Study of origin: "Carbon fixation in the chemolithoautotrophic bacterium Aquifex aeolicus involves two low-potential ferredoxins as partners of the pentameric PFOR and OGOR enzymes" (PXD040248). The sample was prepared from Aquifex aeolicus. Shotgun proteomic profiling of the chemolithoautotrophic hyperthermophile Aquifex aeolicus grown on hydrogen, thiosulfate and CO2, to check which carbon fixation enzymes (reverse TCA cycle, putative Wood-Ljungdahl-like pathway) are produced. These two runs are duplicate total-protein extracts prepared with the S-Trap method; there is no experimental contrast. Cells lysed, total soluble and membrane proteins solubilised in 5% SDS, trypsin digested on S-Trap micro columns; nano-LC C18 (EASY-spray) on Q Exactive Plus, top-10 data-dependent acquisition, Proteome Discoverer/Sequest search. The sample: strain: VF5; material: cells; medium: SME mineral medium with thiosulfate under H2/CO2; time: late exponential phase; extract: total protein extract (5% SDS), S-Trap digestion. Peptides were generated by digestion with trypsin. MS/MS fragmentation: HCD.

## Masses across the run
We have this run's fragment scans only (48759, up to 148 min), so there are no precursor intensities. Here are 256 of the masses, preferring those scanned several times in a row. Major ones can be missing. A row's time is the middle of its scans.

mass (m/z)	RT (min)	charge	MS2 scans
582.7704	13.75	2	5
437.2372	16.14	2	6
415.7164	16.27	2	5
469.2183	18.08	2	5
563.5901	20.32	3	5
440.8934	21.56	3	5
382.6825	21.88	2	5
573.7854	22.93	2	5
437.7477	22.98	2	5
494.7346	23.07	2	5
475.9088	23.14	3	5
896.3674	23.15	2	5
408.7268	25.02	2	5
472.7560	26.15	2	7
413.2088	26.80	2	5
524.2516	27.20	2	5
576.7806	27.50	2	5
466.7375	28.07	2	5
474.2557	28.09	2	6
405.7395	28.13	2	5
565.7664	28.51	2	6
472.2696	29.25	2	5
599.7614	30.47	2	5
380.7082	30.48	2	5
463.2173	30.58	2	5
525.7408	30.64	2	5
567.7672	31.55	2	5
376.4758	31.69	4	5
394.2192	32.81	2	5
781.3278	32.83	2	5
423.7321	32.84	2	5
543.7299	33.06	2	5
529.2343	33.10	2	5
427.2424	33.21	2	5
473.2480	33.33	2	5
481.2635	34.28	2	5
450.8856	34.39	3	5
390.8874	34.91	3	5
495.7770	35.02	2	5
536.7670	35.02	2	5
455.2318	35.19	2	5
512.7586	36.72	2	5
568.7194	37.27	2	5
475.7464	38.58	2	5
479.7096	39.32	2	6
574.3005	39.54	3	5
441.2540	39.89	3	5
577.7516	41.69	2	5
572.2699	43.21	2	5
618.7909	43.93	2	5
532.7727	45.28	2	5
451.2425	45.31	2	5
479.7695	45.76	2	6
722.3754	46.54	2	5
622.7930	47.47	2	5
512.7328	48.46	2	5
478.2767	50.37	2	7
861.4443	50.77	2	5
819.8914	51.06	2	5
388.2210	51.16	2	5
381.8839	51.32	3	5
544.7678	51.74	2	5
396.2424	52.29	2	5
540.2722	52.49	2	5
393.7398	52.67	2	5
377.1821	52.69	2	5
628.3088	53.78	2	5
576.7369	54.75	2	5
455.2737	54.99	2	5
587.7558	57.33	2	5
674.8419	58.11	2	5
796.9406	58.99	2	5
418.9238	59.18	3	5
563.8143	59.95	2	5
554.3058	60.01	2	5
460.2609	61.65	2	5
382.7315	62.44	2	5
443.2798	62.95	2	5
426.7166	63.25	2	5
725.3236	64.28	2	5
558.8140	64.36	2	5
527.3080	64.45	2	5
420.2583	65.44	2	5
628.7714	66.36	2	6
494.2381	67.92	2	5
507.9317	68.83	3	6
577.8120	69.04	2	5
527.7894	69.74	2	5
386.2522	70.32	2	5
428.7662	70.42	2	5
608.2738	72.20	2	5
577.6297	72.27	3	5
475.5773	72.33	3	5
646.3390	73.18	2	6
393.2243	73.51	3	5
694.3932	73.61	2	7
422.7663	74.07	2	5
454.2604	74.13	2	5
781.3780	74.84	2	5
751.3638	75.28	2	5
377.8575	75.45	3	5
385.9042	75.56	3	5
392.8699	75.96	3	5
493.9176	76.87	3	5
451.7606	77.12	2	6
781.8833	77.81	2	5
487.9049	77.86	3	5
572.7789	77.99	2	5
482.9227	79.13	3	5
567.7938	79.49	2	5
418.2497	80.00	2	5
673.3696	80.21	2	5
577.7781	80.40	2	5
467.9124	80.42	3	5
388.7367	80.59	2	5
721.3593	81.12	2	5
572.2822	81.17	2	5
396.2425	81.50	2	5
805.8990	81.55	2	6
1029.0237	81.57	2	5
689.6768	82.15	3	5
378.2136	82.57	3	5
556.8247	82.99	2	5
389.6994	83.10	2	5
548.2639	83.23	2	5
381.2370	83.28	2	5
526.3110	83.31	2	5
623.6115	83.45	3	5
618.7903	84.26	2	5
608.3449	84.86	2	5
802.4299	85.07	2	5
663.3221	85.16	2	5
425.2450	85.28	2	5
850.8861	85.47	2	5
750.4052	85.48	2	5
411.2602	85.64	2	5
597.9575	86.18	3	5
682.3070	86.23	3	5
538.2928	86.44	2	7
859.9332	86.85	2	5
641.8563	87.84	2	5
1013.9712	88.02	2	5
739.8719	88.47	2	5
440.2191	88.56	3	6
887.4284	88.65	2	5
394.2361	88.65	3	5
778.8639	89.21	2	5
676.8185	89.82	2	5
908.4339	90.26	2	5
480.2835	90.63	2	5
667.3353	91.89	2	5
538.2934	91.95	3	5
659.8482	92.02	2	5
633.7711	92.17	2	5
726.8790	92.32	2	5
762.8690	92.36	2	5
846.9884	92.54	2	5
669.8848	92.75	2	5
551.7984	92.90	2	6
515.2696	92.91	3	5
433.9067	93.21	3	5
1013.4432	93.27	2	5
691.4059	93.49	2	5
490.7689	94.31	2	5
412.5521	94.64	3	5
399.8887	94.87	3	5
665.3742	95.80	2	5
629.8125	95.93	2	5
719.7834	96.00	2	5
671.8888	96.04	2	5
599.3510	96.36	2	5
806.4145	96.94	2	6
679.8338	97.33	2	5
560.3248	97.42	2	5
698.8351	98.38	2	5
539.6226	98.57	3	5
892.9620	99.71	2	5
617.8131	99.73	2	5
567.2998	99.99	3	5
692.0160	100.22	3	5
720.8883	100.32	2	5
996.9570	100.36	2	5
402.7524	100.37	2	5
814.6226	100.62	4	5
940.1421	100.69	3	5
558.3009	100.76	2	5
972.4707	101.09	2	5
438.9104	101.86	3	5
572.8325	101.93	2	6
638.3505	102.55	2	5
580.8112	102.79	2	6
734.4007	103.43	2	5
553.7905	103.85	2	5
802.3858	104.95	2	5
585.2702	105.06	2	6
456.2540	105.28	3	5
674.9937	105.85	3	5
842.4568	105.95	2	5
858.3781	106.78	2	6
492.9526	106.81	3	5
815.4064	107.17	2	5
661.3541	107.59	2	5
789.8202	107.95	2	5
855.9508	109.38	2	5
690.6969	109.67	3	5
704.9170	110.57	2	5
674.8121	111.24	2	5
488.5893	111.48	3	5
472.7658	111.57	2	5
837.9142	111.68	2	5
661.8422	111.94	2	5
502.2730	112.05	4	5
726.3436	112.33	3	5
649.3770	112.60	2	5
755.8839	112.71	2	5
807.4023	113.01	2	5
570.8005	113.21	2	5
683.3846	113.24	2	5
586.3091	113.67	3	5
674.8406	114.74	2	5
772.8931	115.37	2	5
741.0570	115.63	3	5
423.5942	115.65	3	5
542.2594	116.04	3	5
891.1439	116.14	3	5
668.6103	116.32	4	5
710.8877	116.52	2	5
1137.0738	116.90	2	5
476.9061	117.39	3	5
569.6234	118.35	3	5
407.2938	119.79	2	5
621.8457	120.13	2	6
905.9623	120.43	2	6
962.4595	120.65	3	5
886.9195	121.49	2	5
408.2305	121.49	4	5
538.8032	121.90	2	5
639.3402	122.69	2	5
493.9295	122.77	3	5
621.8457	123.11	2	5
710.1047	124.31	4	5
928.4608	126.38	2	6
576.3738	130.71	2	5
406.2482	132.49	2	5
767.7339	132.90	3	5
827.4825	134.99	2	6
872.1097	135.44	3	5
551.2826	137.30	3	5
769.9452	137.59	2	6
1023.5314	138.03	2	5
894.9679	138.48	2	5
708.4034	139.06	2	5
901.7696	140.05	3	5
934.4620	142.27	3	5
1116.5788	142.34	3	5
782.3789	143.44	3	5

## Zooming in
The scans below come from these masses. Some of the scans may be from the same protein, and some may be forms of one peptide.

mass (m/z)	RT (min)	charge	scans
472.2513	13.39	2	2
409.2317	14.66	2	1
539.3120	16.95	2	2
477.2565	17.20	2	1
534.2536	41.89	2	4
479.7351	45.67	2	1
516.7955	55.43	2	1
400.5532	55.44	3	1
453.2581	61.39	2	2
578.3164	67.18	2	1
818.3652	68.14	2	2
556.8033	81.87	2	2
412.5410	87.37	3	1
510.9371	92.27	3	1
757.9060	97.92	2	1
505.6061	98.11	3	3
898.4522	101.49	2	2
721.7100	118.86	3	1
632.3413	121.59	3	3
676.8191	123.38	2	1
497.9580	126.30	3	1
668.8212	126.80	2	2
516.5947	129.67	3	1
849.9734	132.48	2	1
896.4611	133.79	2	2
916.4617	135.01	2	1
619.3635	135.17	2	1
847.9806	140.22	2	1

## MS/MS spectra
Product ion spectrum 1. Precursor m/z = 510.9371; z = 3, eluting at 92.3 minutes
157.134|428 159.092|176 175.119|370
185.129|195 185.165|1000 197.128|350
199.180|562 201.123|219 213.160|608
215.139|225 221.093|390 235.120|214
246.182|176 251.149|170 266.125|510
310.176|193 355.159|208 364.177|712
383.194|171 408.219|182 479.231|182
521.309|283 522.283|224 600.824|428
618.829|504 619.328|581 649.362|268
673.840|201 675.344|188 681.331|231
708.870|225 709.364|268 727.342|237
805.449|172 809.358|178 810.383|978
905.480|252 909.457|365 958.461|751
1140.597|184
Call: LAM[+15.9949]LKPADGWEGVK
Probability correct: 90%
From: Fumarate hydratase (Fumarase) (fumB, O67654)
Assigned peaks: 157.134 a2; 159.092 imm(W); 185.129 b2; 246.182 y2; 673.840 y12(2+); 675.344 y6; 709.364 y13(2+); 958.461 y9

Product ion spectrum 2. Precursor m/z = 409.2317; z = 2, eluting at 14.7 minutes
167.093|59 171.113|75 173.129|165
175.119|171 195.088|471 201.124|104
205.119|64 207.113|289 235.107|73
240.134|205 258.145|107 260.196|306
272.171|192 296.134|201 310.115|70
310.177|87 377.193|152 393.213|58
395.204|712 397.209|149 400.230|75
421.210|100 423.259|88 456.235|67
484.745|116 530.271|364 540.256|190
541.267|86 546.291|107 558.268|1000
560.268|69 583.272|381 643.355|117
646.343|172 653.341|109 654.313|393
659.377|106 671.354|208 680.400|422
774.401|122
Call: HGTVYLK
Probability correct: 99%
From: HTH deoR-type domain-containing protein (aq_2049, O67835)
Assigned peaks: 167.093 a2; 173.129 int TV-28; 195.088 b2; 201.124 int TV; 240.134 int GTV-18; 258.145 int GTV; 260.196 y2; 296.134 b3; 377.193 b4-18; 395.204 b4; 400.230 prec-18(2+); 421.210 int GTVY; 423.259 y3; 530.271 a5; 540.256 b5-18; 558.268 b5; 643.355 a6; 653.341 b6-18; 671.354 b6; 680.400 y6

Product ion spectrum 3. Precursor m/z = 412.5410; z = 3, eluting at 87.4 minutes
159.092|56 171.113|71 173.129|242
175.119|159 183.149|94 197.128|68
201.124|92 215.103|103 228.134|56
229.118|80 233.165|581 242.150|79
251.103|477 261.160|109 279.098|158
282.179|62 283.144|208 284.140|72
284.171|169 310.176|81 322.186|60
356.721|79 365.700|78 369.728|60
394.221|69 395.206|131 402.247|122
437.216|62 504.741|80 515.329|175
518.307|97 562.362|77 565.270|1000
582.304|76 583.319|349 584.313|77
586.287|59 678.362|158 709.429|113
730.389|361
Call: GGLDYFGIEHK
Probability correct: 90%
From: Putative 8-amino-7-oxononanoate synthase (bioF, O66875)
Assigned peaks: 228.134 b3; 284.171 y2; 365.700 y6(2+); 395.206 y3-18; 504.741 y8(2+); 583.319 y5; 730.389 y6

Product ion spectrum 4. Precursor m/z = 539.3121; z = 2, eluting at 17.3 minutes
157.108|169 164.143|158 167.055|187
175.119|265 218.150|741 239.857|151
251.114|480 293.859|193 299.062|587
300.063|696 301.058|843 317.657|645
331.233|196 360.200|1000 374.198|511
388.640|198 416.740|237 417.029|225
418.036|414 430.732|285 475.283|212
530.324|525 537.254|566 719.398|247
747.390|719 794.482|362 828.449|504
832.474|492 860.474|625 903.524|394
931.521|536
Call: RHENPLIAK
Probability correct: 99%
From: Fumarate hydratase (Fumarase) (fumB, O67654)
Assigned peaks: 218.150 y2; 317.657 b5(2+); 331.233 y3; 374.198 b6(2+); 537.254 b4; 719.398 a6; 747.390 b6; 832.474 a7; 860.474 b7

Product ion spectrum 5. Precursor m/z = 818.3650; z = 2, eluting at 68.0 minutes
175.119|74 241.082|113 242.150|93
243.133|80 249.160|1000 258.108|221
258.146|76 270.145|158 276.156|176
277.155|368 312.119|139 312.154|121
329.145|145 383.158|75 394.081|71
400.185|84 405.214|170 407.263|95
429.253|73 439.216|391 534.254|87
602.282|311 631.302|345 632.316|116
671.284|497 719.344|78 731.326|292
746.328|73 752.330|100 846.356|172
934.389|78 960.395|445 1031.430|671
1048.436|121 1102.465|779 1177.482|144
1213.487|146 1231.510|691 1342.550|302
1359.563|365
Call: YLQEAANDEYYEK
Probability correct: 99%
From: SPOR domain-containing protein (aq_1896, O67735)
Assigned peaks: 242.150 int LQ; 249.160 a2; 258.108 int QE; 258.146 y2-18; 276.156 y2; 277.155 b2; 329.145 int QEA; 400.185 int QEAA; 405.214 b3; 439.216 y3; 534.254 b4; 602.282 y4; 671.284 y11-18(2+); 731.326 y5; 846.356 y6; 960.395 y7; 1031.430 y8; 1102.465 y9; 1213.487 y10-18; 1231.510 y10; 1342.550 b11-18; 1359.563 y11

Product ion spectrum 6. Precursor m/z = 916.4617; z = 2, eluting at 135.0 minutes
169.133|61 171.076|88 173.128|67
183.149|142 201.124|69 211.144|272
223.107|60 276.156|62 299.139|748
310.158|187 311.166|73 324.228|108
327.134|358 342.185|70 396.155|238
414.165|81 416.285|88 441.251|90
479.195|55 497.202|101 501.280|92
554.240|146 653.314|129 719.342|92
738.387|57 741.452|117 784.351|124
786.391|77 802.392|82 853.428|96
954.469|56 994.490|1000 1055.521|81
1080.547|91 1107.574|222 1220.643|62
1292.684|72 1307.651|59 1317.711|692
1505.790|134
Call: YYSTPIIPIMVYDEK
Probability correct: 99%
From: Putative 8-amino-7-oxononanoate synthase (bioF, O66875)
Assigned peaks: 183.149 int PI-28; 211.144 int PI; 276.156 y2; 299.139 a2; 324.228 int PII; 327.134 b2; 342.185 int PIM; 396.155 b3-18; 414.165 b3; 441.251 int PIMV; 497.202 b4-18; 554.240 y4; 653.314 y5; 719.342 int PIMVYD; 784.351 y6; 994.490 y8; 1107.574 y9; 1317.711 y11; 1505.790 y13

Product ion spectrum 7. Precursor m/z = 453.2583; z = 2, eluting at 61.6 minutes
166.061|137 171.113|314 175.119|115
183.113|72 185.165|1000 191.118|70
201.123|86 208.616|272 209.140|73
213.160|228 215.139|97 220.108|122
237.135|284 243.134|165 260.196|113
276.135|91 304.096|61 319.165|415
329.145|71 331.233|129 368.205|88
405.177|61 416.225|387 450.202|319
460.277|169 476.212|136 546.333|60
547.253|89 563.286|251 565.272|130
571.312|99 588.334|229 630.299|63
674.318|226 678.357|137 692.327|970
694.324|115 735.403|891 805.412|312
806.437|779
Call: VAFQEALK
Probability correct: 99%
From: Fumarate hydratase (Fumarase) (fumB, O67654)
Assigned peaks: 171.113 b2; 260.196 y2; 329.145 int QEA; 331.233 y3; 368.205 y6(2+); 405.177 int FQE; 460.277 y4; 476.212 int AFQE; 571.312 y5-17; 588.334 y5; 735.403 y6; 806.437 y7
Probable co-eluting peptide: VIELMGDK (2+), giving 213.160 b2; 450.202 y4; 563.286 y5; 692.327 y6; 805.412 y7

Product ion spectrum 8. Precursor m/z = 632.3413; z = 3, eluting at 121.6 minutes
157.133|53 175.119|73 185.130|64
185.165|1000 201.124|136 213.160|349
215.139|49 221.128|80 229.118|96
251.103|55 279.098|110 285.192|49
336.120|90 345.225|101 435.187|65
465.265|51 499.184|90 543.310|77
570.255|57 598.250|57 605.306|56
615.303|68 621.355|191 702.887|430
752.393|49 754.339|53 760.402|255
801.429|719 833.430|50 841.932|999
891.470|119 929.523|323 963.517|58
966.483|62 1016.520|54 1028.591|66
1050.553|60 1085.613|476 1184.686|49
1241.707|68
Call: LVYDYGVGVKPVMEGLR
Probability correct: 99%
From: DUF2231 domain-containing protein (aq_811, O66993)
Assigned peaks: 175.119 y1; 185.165 a2; 213.160 b2; 251.103 int YD-28; 279.098 int YD; 285.192 int GVK; 336.120 int DYG; 345.225 y3; 435.187 int DYGV; 465.265 y8(2+); 499.184 int YDYG; 543.310 y10(2+); 605.306 y5; 621.355 y12(2+); 702.887 y13(2+); 760.402 y14(2+); 801.429 y7; 841.932 y15(2+); 891.470 y16(2+); 929.523 y8; 1028.591 y9; 1085.613 y10; 1184.686 y11; 1241.707 y12

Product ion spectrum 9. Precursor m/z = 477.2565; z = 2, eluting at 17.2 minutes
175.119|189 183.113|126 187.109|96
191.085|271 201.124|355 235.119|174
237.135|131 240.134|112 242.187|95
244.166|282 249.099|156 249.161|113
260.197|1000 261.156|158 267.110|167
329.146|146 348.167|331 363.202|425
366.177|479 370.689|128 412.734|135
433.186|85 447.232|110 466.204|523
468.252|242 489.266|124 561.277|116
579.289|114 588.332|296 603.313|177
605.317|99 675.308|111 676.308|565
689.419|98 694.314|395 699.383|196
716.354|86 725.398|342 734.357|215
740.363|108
Call: EVHVNDIK
Probability correct: 99%
From: Fumarate hydratase (Fumarase) (fumB, O67654)
Assigned peaks: 201.124 a2; 237.135 int VH; 242.187 y2-18; 260.197 y2; 329.146 int VND; 348.167 b3-18; 363.202 y6(2+); 366.177 b3; 412.734 y7(2+); 447.232 b4-18; 466.204 int HVND; 468.252 prec-18(2+); 489.266 y4; 561.277 b5-18; 579.289 b5; 588.332 y5; 676.308 b6-18; 694.314 b6; 725.398 y6

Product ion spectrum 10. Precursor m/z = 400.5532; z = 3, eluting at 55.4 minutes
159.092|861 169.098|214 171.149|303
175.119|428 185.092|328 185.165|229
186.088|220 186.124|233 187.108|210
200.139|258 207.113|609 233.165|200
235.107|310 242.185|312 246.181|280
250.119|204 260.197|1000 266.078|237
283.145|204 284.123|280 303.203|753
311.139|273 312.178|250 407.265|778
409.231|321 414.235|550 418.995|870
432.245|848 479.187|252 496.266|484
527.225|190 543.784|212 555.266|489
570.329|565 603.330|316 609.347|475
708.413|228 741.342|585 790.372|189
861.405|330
Call: LKPADGWEGVK
Probability correct: 99%
From: Fumarate hydratase (Fumarase) (fumB, O67654)
Assigned peaks: 159.092 imm(W); 242.185 b2; 246.181 y2; 284.123 int PAD; 303.203 y3; 414.235 y4-18; 432.245 y4; 527.225 int PADGW; 543.784 y10(2+); 790.372 y7; 861.405 y8

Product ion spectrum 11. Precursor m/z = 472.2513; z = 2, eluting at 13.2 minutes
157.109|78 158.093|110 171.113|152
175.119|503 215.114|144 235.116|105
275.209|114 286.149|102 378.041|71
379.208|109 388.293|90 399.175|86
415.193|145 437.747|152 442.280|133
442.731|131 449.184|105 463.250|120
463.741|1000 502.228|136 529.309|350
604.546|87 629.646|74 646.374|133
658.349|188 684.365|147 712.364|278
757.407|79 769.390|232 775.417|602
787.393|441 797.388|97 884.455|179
Call: REESPIGR
Probability correct: 99%
From: Fumarate hydratase (Fumarase) (fumB, O67654)
Assigned peaks: 157.109 y1-18; 158.093 y1-17; 171.113 int IG; 175.119 y1; 215.114 y2-17; 286.149 b2; 415.193 b3; 442.280 y4; 463.250 prec-18(2+); 463.741 prec-17(2+); 502.228 b4; 529.309 y5; 658.349 y6; 684.365 a6; 712.364 b6; 769.390 b7; 787.393 y7

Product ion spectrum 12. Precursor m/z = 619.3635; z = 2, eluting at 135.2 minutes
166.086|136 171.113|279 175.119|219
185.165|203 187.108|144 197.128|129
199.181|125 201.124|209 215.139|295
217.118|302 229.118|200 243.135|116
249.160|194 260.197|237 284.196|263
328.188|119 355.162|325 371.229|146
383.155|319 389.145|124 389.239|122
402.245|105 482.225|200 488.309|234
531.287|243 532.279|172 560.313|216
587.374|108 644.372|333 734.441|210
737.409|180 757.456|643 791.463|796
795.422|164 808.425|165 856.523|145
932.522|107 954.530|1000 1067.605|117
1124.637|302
Call: LGIYGFVVEIK
Probability correct: 99%
From: SPOR domain-containing protein (aq_1896, O67735)
Assigned peaks: 171.113 b2; 260.197 y2; 284.196 b3; 328.188 int VVE; 371.229 y3-18; 389.239 y3; 488.309 y4; 587.374 y5; 734.441 y6; 791.463 y7; 954.530 y8; 1067.605 y9; 1124.637 y10

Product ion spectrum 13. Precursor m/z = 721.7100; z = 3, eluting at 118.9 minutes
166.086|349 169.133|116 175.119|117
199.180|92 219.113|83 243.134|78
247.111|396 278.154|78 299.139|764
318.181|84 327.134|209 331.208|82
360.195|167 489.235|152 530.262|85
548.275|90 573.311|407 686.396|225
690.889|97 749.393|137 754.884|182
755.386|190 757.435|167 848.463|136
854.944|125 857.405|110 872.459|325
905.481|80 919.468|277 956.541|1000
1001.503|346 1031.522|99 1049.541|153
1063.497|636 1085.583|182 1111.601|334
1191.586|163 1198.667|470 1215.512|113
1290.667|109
Call: LGQDVHVVGGSLEDAINQGVR
Probability correct: 99%
From: Fumarate hydratase (Fumarase) (fumB, O67654)
Assigned peaks: 175.119 y1; 331.208 y3; 573.311 y5; 686.396 y6; 749.393 b7; 757.435 y7; 848.463 b8; 872.459 y8; 905.481 b9; 1001.503 y9; 1031.522 b11-18; 1049.541 b11

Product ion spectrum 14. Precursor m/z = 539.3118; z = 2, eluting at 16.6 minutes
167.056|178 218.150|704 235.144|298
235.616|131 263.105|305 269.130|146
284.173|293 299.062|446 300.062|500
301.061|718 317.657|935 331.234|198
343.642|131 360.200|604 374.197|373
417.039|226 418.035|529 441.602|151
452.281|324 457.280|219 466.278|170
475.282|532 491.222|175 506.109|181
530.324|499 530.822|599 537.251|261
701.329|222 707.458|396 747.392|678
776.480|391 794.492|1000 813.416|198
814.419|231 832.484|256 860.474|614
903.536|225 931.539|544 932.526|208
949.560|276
Same precursor as scan 4. Recurring here: scan 4's b4, b5(2+), b6, b6(2+), b7, y2 and y3.
Call: RHENPLIAK
Probability correct: 98%
From: Fumarate hydratase (Fumarase) (fumB, O67654)
Assigned peaks: 218.150 y2; 269.130 b4(2+); 317.657 b5(2+); 331.234 y3; 374.197 b6(2+); 537.251 b4; 747.392 b6; 832.484 a7; 860.474 b7

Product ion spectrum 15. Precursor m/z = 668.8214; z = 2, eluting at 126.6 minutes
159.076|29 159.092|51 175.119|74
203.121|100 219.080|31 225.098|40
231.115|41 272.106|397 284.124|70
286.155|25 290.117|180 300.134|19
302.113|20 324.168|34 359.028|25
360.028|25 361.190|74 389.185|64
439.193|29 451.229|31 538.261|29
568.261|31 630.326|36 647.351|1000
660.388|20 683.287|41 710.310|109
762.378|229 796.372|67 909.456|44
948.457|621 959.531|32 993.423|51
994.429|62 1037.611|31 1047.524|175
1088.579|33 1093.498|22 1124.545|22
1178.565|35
Call: ASMVWDPVFER
Probability correct: 99%
From: Fumarate hydratase (Fumarase) (fumB, O67654)
Assigned peaks: 159.076 b2; 159.092 imm(W); 175.119 y1; 203.121 int MV-28; 219.080 int SM; 231.115 int MV; 272.106 b3-18; 286.155 int VW; 290.117 b3; 302.113 int WD; 361.190 a4; 389.185 b4; 451.229 y3; 630.326 y5-17; 647.351 y5; 762.378 y6; 948.457 y7; 1047.524 y8; 1178.565 y9
Probable co-eluting peptide: SHVDVGDPADVILDYEEK (3+), giving 225.098 b2; 324.168 b3; 439.193 b4; 538.261 b5; 568.261 y4; 683.287 y5; 710.310 b7; 796.372 y6; 909.456 y7; 993.423 b10

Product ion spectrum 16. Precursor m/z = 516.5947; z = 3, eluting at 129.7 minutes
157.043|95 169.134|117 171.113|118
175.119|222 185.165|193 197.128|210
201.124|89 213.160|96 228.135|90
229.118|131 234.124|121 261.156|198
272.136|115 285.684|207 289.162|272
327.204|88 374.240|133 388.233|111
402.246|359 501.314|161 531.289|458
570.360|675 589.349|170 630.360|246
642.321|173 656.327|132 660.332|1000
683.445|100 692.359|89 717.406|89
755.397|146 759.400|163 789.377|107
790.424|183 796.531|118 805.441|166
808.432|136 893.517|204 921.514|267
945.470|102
Call: VLNFEDAVEEINR
Probability correct: 99%
From: HTH deoR-type domain-containing protein (aq_2049, O67835)
Assigned peaks: 171.113 int AV; 175.119 y1; 185.165 a2; 201.124 int VE-28; 213.160 b2; 228.135 int LN; 229.118 int VE; 272.136 y2-17; 289.162 y2; 327.204 b3; 402.246 y3; 531.289 y4; 642.321 y5-18; 660.332 y5; 759.400 y6; 789.377 b7; 945.470 y8
Probable co-eluting peptide: KITYGELLELVNR (3+), giving 388.233 y3; 501.314 y4; 630.360 y5; 692.359 b6; 805.441 b7

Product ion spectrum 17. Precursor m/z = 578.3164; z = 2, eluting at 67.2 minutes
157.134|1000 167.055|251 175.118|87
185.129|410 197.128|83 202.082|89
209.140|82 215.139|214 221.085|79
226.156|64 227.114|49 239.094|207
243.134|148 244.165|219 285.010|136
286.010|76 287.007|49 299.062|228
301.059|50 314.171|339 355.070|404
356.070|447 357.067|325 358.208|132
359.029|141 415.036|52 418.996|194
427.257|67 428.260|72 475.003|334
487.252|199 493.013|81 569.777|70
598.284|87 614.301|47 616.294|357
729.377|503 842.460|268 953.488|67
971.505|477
Call: AIEIIEENPK
Probability correct: 99%
From: Putative 8-amino-7-oxononanoate synthase (bioF, O66875)
Assigned peaks: 157.134 a2; 185.129 b2; 215.139 int IE-28; 226.156 y2-18; 243.134 int IE; 244.165 y2; 314.171 b3; 358.208 y3; 427.257 b4; 487.252 y4; 598.284 y5-18; 616.294 y5; 729.377 y6; 842.460 y7; 953.488 y8-18; 971.505 y8

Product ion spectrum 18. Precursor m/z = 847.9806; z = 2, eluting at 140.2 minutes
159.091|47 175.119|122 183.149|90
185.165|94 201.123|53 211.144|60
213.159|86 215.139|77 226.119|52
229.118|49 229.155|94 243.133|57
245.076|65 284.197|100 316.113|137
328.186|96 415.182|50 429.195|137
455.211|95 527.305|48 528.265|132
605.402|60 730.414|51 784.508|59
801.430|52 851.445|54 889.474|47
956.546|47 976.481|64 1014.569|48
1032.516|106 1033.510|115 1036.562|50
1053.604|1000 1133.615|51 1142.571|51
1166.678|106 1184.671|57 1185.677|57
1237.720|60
Call: unidentified

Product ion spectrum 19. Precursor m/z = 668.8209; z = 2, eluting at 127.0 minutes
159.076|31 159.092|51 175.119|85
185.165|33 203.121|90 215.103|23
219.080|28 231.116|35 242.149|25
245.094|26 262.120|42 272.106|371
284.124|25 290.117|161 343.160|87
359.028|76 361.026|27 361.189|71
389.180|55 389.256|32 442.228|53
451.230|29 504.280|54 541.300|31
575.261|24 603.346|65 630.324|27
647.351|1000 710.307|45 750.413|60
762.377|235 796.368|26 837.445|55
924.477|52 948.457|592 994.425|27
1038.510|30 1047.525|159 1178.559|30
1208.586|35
Same precursor as scan 15 and at about the same time. The peaks in common include that scan's b3, y1, y3, y5, y6, y7, y8 and y9.
Call: ASMVWDPVFER
Probability correct: 99%
From: Fumarate hydratase (Fumarase) (fumB, O67654)
Assigned peaks: 159.076 b2; 159.092 imm(W); 175.119 y1; 203.121 int MV-28; 219.080 int SM; 231.116 int MV; 262.120 a3; 272.106 b3-18; 290.117 b3; 451.230 y3; 575.261 b5; 630.324 y5-17; 647.351 y5; 762.377 y6; 948.457 y7; 1047.525 y8; 1178.559 y9

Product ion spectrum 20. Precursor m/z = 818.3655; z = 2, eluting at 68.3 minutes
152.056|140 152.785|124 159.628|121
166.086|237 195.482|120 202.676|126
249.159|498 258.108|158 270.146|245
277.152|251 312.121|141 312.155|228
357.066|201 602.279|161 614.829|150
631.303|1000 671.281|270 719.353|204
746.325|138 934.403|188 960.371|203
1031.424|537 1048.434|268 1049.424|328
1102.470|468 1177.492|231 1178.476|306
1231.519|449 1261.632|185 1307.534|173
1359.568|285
Same precursor as scan 5 and at about the same time. Shared peaks include scan 5's b2, y4, y8, y9, y10 and y11.
Call: YLQEAANDEYYEK
Probability correct: 90%
From: SPOR domain-containing protein (aq_1896, O67735)
Assigned peaks: 249.159 a2; 277.152 b2; 602.279 y4; 671.281 y11-18(2+); 1031.424 y8; 1102.470 y9; 1231.519 y10; 1359.568 y11

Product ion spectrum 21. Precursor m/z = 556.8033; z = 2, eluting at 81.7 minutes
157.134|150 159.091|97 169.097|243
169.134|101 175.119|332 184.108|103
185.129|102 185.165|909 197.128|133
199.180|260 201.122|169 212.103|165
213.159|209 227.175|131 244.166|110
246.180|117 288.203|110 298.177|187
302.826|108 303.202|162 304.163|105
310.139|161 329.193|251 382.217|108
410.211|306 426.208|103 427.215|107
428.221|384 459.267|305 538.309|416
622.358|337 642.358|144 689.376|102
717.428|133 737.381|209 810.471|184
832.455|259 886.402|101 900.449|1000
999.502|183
Relative to scan 8, this peptide measures about 782.41 Da lighter. The peaks in common include scan 8's b2. Shifted by that mass: scan 8's y9 to 246.180 (y2 here), y10 to 303.202 (y3 here).
Call: LVYDYGVGVK
Probability correct: 99%
From: DUF2231 domain-containing protein (aq_811, O66993)
Assigned peaks: 185.165 a2; 213.159 b2; 246.180 y2; 303.202 y3; 622.358 y6; 737.381 y7; 900.449 y8; 999.502 y9

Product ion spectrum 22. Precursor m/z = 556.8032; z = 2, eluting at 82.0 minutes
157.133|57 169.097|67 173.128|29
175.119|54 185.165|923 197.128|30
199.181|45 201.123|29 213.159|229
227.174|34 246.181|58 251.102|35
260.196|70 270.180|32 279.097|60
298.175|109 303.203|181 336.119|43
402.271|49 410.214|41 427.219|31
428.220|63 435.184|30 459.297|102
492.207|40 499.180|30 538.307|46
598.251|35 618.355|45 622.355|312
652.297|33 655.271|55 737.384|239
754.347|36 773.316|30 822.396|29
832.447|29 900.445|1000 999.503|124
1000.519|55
Same precursor as scan 21 and at about the same time. The peaks in common include scan 21's b2, y2, y3, y6, y7 and y8.
Call: LVYDYGVGVK
Probability correct: 99%
From: DUF2231 domain-containing protein (aq_811, O66993)
Assigned peaks: 185.165 a2; 213.159 b2; 246.181 y2; 251.102 int YD-28; 279.097 int YD; 303.203 y3; 336.119 int DYG; 402.271 y4; 435.184 int DYGV; 459.297 y5; 499.180 int YDYG; 622.355 y6; 737.384 y7; 900.445 y8

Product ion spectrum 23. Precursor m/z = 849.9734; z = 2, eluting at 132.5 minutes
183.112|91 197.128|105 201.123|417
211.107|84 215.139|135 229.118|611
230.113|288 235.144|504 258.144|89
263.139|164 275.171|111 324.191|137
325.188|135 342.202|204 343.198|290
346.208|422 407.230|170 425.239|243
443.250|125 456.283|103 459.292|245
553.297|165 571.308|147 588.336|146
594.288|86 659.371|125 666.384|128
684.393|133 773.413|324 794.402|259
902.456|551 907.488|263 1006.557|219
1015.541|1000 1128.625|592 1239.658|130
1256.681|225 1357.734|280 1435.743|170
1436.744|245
Call: EVLTQILENAEIAQK
Probability correct: 90%
From: Fumarate hydratase (Fumarase) (fumB, O67654)
Assigned peaks: 197.128 int LT-18; 201.123 a2; 211.107 b2-18; 215.139 int LT; 229.118 b2; 230.113 int TQ; 258.144 y2-17; 275.171 y2; 324.191 b3-18; 325.188 int LTQ-18; 342.202 b3; 343.198 int LTQ; 346.208 y3; 425.239 b4-18; 443.250 b4; 456.283 int LTQI; 459.292 y4; 553.297 b5-18; 571.308 b5; 588.336 y5; 659.371 y6; 666.384 b6-18; 684.393 b6; 773.413 y7; 902.456 y8; 1015.541 y9; 1128.625 y10; 1239.658 y11-17; 1256.681 y11; 1357.734 y12

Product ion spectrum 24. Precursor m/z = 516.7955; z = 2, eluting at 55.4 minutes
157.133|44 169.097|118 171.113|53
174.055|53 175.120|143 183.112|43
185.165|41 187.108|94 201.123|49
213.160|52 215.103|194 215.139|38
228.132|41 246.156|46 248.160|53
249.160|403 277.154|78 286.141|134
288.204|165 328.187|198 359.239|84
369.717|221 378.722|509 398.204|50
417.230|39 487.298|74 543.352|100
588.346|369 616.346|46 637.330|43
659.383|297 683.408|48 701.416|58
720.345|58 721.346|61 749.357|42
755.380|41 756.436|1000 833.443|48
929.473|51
Call: EGVFIQAIR
Probability correct: 90%
From: Putative 8-amino-7-oxononanoate synthase (bioF, O66875)
Assigned peaks: 175.120 y1; 286.141 b3; 288.204 y2; 359.239 y3; 487.298 y4

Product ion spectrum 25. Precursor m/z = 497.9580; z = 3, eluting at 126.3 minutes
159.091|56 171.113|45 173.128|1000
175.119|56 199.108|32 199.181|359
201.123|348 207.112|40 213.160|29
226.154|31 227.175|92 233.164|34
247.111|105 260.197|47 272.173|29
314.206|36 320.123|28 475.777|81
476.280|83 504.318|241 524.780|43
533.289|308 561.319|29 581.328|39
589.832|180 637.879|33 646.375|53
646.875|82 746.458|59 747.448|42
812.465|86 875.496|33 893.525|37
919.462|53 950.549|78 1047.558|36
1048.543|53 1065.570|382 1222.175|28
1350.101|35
Call: SLLLN[+0.9840]GFNKPFLK
Probability correct: 99%
From: SPOR domain-containing protein (aq_1896, O67735)
Assigned peaks: 173.128 a2; 199.181 int LL-28; 201.123 b2; 226.154 int KP; 227.175 int LL; 260.197 y2; 314.206 b3; 320.123 int N[+0.9840]GF; 475.777 y8(2+); 476.280 y8(2+) iso1; 504.318 y4; 524.780 y9-17(2+); 533.289 y9(2+); 581.328 b6-18; 589.832 y10(2+); 646.375 y11(2+); 646.875 y11(2+) iso1; 746.458 y6; 893.525 y7; 950.549 y8; 1048.543 y9-17; 1065.570 y9

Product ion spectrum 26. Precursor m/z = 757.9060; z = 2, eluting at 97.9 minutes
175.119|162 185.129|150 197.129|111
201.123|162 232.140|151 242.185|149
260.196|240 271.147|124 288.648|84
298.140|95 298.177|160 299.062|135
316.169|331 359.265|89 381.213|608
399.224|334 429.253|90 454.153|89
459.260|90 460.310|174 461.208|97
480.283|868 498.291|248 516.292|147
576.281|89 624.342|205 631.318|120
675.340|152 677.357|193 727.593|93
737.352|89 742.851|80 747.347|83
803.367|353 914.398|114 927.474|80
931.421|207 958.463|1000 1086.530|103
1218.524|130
Compared with scan 1, this peptide measures about 15.99 Da lighter. Shared peaks include scan 1's b2, y6 and y9.
Call: LAMLKPADGWEGVK
Probability correct: 90%
From: Fumarate hydratase (Fumarase) (fumB, O67654)
Assigned peaks: 185.129 b2; 316.169 b3; 429.253 b4; 675.340 y6; 958.463 y9
Probable co-eluting peptide: ESVYITVTGTSAEQGDDGQVGR (3+), giving 175.119 y1; 232.140 y2; 516.292 y5; 631.318 y6; 803.367 y8; 931.421 y9

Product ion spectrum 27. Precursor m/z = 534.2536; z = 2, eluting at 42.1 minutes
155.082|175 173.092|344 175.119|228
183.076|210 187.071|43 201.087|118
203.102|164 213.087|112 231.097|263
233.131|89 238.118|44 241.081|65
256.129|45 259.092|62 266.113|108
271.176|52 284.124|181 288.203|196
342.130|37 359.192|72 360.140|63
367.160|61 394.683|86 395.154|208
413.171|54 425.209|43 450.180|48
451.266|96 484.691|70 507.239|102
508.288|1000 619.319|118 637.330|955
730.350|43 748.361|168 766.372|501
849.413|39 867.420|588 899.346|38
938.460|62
Call: EATEEGYLR
Probability correct: 99%
From: Fumarate hydratase (Fumarase) (fumB, O67654)
Assigned peaks: 173.092 a2; 175.119 y1; 183.076 b2-18; 187.071 int EG; 201.087 b2; 203.102 int TE-28; 213.087 int TE-18; 231.097 int TE; 241.081 int EE-18; 259.092 int EE; 271.176 y2-17; 284.124 b3-18; 288.203 y2; 342.130 int TEE-18; 360.140 int TEE; 413.171 b4-18; 425.209 y7-18(2+); 451.266 y3; 508.288 y4; 619.319 y5-18; 637.330 y5; 748.361 y6-18; 766.372 y6; 849.413 y7-18; 867.420 y7; 938.460 y8

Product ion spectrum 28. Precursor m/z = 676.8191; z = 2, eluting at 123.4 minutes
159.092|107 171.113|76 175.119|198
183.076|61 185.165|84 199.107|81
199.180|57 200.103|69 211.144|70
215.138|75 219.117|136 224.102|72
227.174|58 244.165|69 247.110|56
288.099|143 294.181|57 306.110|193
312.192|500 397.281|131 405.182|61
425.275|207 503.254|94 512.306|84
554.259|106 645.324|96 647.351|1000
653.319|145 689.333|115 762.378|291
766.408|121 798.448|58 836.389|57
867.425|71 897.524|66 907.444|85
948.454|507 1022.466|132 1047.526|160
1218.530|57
Against scan 15, the neutral mass is about 16.00 Da heavier. Recurring here: that scan's y1, y5, y6, y7 and y8. Moved by the same mass: that scan's b3 to 306.110, b4 to 405.182.
Call: ASM[+15.9949]VWDPVFER
Probability correct: 99%
From: Fumarate hydratase (Fumarase) (fumB, O67654)
Assigned peaks: 159.092 imm(W); 175.119 y1; 219.117 int M[+15.9949]V-28; 247.110 int M[+15.9949]V; 288.099 b3-18; 306.110 b3; 405.182 b4; 647.351 y5; 762.378 y6; 948.454 y7; 1047.526 y8

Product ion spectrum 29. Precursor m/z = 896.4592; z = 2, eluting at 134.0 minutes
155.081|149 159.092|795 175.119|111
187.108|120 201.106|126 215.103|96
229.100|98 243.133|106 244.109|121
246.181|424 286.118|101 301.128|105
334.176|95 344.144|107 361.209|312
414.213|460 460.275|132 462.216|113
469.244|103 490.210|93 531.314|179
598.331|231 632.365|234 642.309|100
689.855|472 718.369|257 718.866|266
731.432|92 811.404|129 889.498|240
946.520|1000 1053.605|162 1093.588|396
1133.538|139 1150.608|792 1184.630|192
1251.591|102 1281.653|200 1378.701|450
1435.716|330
Call: IGWGPMGFGGTVTAVDVK
Probability correct: 99%
From: Fumarate hydratase (Fumarase) (fumB, O67654)
Assigned peaks: 155.081 int GP; 159.092 imm(W); 187.108 int VD-28; 201.106 int PM-28; 215.103 int VD; 229.100 int PM; 244.109 int GW; 246.181 y2; 301.128 int GWG; 361.209 y3; 414.213 b4; 460.275 y4; 490.210 int PMGFG; 531.314 y5; 632.365 y6; 642.309 b6; 689.855 y14(2+); 718.369 y15(2+); 718.866 y15(2+) iso1; 731.432 y7; 811.404 y16(2+); 889.498 y9; 946.520 y10; 1093.588 y11; 1150.608 y12; 1281.653 y13; 1378.701 y14; 1435.716 y15

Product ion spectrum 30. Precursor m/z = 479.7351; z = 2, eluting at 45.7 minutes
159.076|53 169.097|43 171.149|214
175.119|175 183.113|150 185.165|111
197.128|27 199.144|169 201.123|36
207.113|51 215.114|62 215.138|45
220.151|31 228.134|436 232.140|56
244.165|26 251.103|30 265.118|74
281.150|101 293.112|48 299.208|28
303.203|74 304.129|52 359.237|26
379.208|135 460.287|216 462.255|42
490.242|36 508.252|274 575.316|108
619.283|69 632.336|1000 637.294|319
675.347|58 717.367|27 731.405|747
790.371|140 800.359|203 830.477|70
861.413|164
Against scan 10, the neutral mass is about 241.18 Da lighter. Recurring here: scan 10's y3, y7 and y8.
Call: PADGWEGVK
Probability correct: 80%
From: Fumarate hydratase (Fumarase) (fumB, O67654), if the peptide is right
Assigned peaks: 169.097 b2; 303.203 y3; 675.347 y6; 790.371 y7; 861.413 y8

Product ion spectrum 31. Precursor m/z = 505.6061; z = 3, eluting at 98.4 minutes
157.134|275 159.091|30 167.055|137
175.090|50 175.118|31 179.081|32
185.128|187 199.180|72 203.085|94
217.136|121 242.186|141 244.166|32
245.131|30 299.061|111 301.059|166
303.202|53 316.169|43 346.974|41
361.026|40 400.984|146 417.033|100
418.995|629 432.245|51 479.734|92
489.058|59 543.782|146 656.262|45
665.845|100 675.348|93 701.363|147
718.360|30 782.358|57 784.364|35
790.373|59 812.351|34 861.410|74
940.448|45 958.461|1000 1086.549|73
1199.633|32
Same neutral mass as scan 26, in a different charge state. The peaks in common include scan 26's b2, b3, y6 and y9.
Call: LAMLKPADGWEGVK
Probability correct: 99%
From: Fumarate hydratase (Fumarase) (fumB, O67654)
Assigned peaks: 157.134 a2; 159.091 imm(W); 175.090 int AM-28; 185.128 b2; 203.085 int AM; 217.136 int ML-28; 242.186 int LK; 245.131 int ML; 303.202 y3; 316.169 b3; 432.245 y4; 479.734 y9(2+); 543.782 y10(2+); 656.262 int PADGWE; 665.845 y12(2+); 675.348 y6; 701.363 y13(2+); 790.373 y7; 861.410 y8; 940.448 y9-18; 958.461 y9; 1086.549 y10; 1199.633 y11

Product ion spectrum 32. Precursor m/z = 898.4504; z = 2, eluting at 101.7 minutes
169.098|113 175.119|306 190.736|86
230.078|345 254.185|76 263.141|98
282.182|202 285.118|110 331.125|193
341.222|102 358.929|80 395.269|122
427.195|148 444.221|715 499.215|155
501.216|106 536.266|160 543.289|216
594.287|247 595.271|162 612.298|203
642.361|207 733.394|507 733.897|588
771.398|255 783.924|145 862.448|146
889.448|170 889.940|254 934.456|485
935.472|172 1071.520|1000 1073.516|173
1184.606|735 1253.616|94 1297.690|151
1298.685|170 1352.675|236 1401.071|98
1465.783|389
Call: DNTPAIIHYEVVPGDR
Probability correct: 99%
From: Fumarate hydratase (Fumarase) (fumB, O67654)
Assigned peaks: 169.098 int PA; 175.119 y1; 230.078 b2; 282.182 int PAI; 331.125 b3; 395.269 int PAII; 427.195 y4-17; 444.221 y4; 499.215 b5; 536.266 y9(2+); 543.289 y5; 594.287 b6-18; 595.271 b6-17; 612.298 b6; 642.361 y6; 733.394 y13(2+); 733.897 y13(2+) iso1; 771.398 y7; 783.924 y14(2+); 862.448 b8; 889.448 prec-18(2+); 889.940 prec-17(2+); 934.456 y8; 1071.520 y9; 1184.606 y10; 1253.616 b11; 1297.690 y11; 1298.685 y11 iso1; 1352.675 b12; 1465.783 y13

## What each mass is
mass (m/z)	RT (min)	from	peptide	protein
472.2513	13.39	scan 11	REESPIGR	fumB
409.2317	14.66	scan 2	HGTVYLK	HTH deoR-type domain-containing protein (O67835)
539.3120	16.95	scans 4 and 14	RHENPLIAK	fumB
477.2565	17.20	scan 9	EVHVNDIK	fumB
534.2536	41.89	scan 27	EATEEGYLR	fumB
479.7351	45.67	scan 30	PADGWEGVK (uncertain)	fumB, if the peptide is right
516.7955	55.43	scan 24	EGVFIQAIR	bioF
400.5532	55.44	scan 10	LKPADGWEGVK	fumB
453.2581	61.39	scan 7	VAFQEALK	fumB
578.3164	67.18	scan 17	AIEIIEENPK	bioF
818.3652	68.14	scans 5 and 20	YLQEAANDEYYEK	SPOR domain-containing protein (O67735)
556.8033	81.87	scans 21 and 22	LVYDYGVGVK	DUF2231 domain-containing protein (O66993)
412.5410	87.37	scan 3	GGLDYFGIEHK	bioF
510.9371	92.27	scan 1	LAM[+15.9949]LKPADGWEGVK	fumB
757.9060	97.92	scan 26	LAMLKPADGWEGVK	fumB
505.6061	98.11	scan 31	LAMLKPADGWEGVK	fumB
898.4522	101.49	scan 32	DNTPAIIHYEVVPGDR	fumB
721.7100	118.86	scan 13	LGQDVHVVGGSLEDAINQGVR	fumB
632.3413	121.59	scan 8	LVYDYGVGVKPVMEGLR	DUF2231 domain-containing protein (O66993)
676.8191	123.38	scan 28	ASM[+15.9949]VWDPVFER	fumB
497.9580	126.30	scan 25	SLLLN[+0.9840]GFNKPFLK	SPOR domain-containing protein (O67735)
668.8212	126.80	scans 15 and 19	ASMVWDPVFER	fumB
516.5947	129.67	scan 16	VLNFEDAVEEINR	HTH deoR-type domain-containing protein (O67835)
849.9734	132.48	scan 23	EVLTQILENAEIAQK	fumB
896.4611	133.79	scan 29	IGWGPMGFGGTVTAVDVK	fumB
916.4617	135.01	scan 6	YYSTPIIPIMVYDEK	bioF
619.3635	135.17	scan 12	LGIYGFVVEIK	SPOR domain-containing protein (O67735)
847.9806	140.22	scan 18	unassigned	-

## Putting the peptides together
- Scans 1, 4, 7, 9, 10, 11, 13, 14, 15, 19, 23, 26, 27, 28, 29, 31 and 32: 12 peptides of Fumarate hydratase (Fumarase) (fumB, O67654). These scans cover residues 3-10, 30-60, 78-118, 123-138, 156-169, 215-223 and 235-252 of its 281 residues. Scan 30 may belong here too.
- Scans 2 and 16: 2 peptides of HTH deoR-type domain-containing protein (aq_2049, O67835). These scans cover residues 53-59 and 164-176 of its 188 residues.
- Scans 3, 6, 17 and 24: 4 peptides of Putative 8-amino-7-oxononanoate synthase (bioF, O66875). These scans cover residues 202-212, 266-275, 300-314 and 326-334 of its 373 residues.
- Scans 5, 12, 20 and 25: 3 peptides of SPOR domain-containing protein (aq_1896, O67735). These scans cover residues 115-127, 188-200 and 332-342 of its 342 residues.
- Scans 8, 21 and 22: 2 peptides of DUF2231 domain-containing protein (aq_811, O66993). These scans cover residues 133-149 of its 149 residues.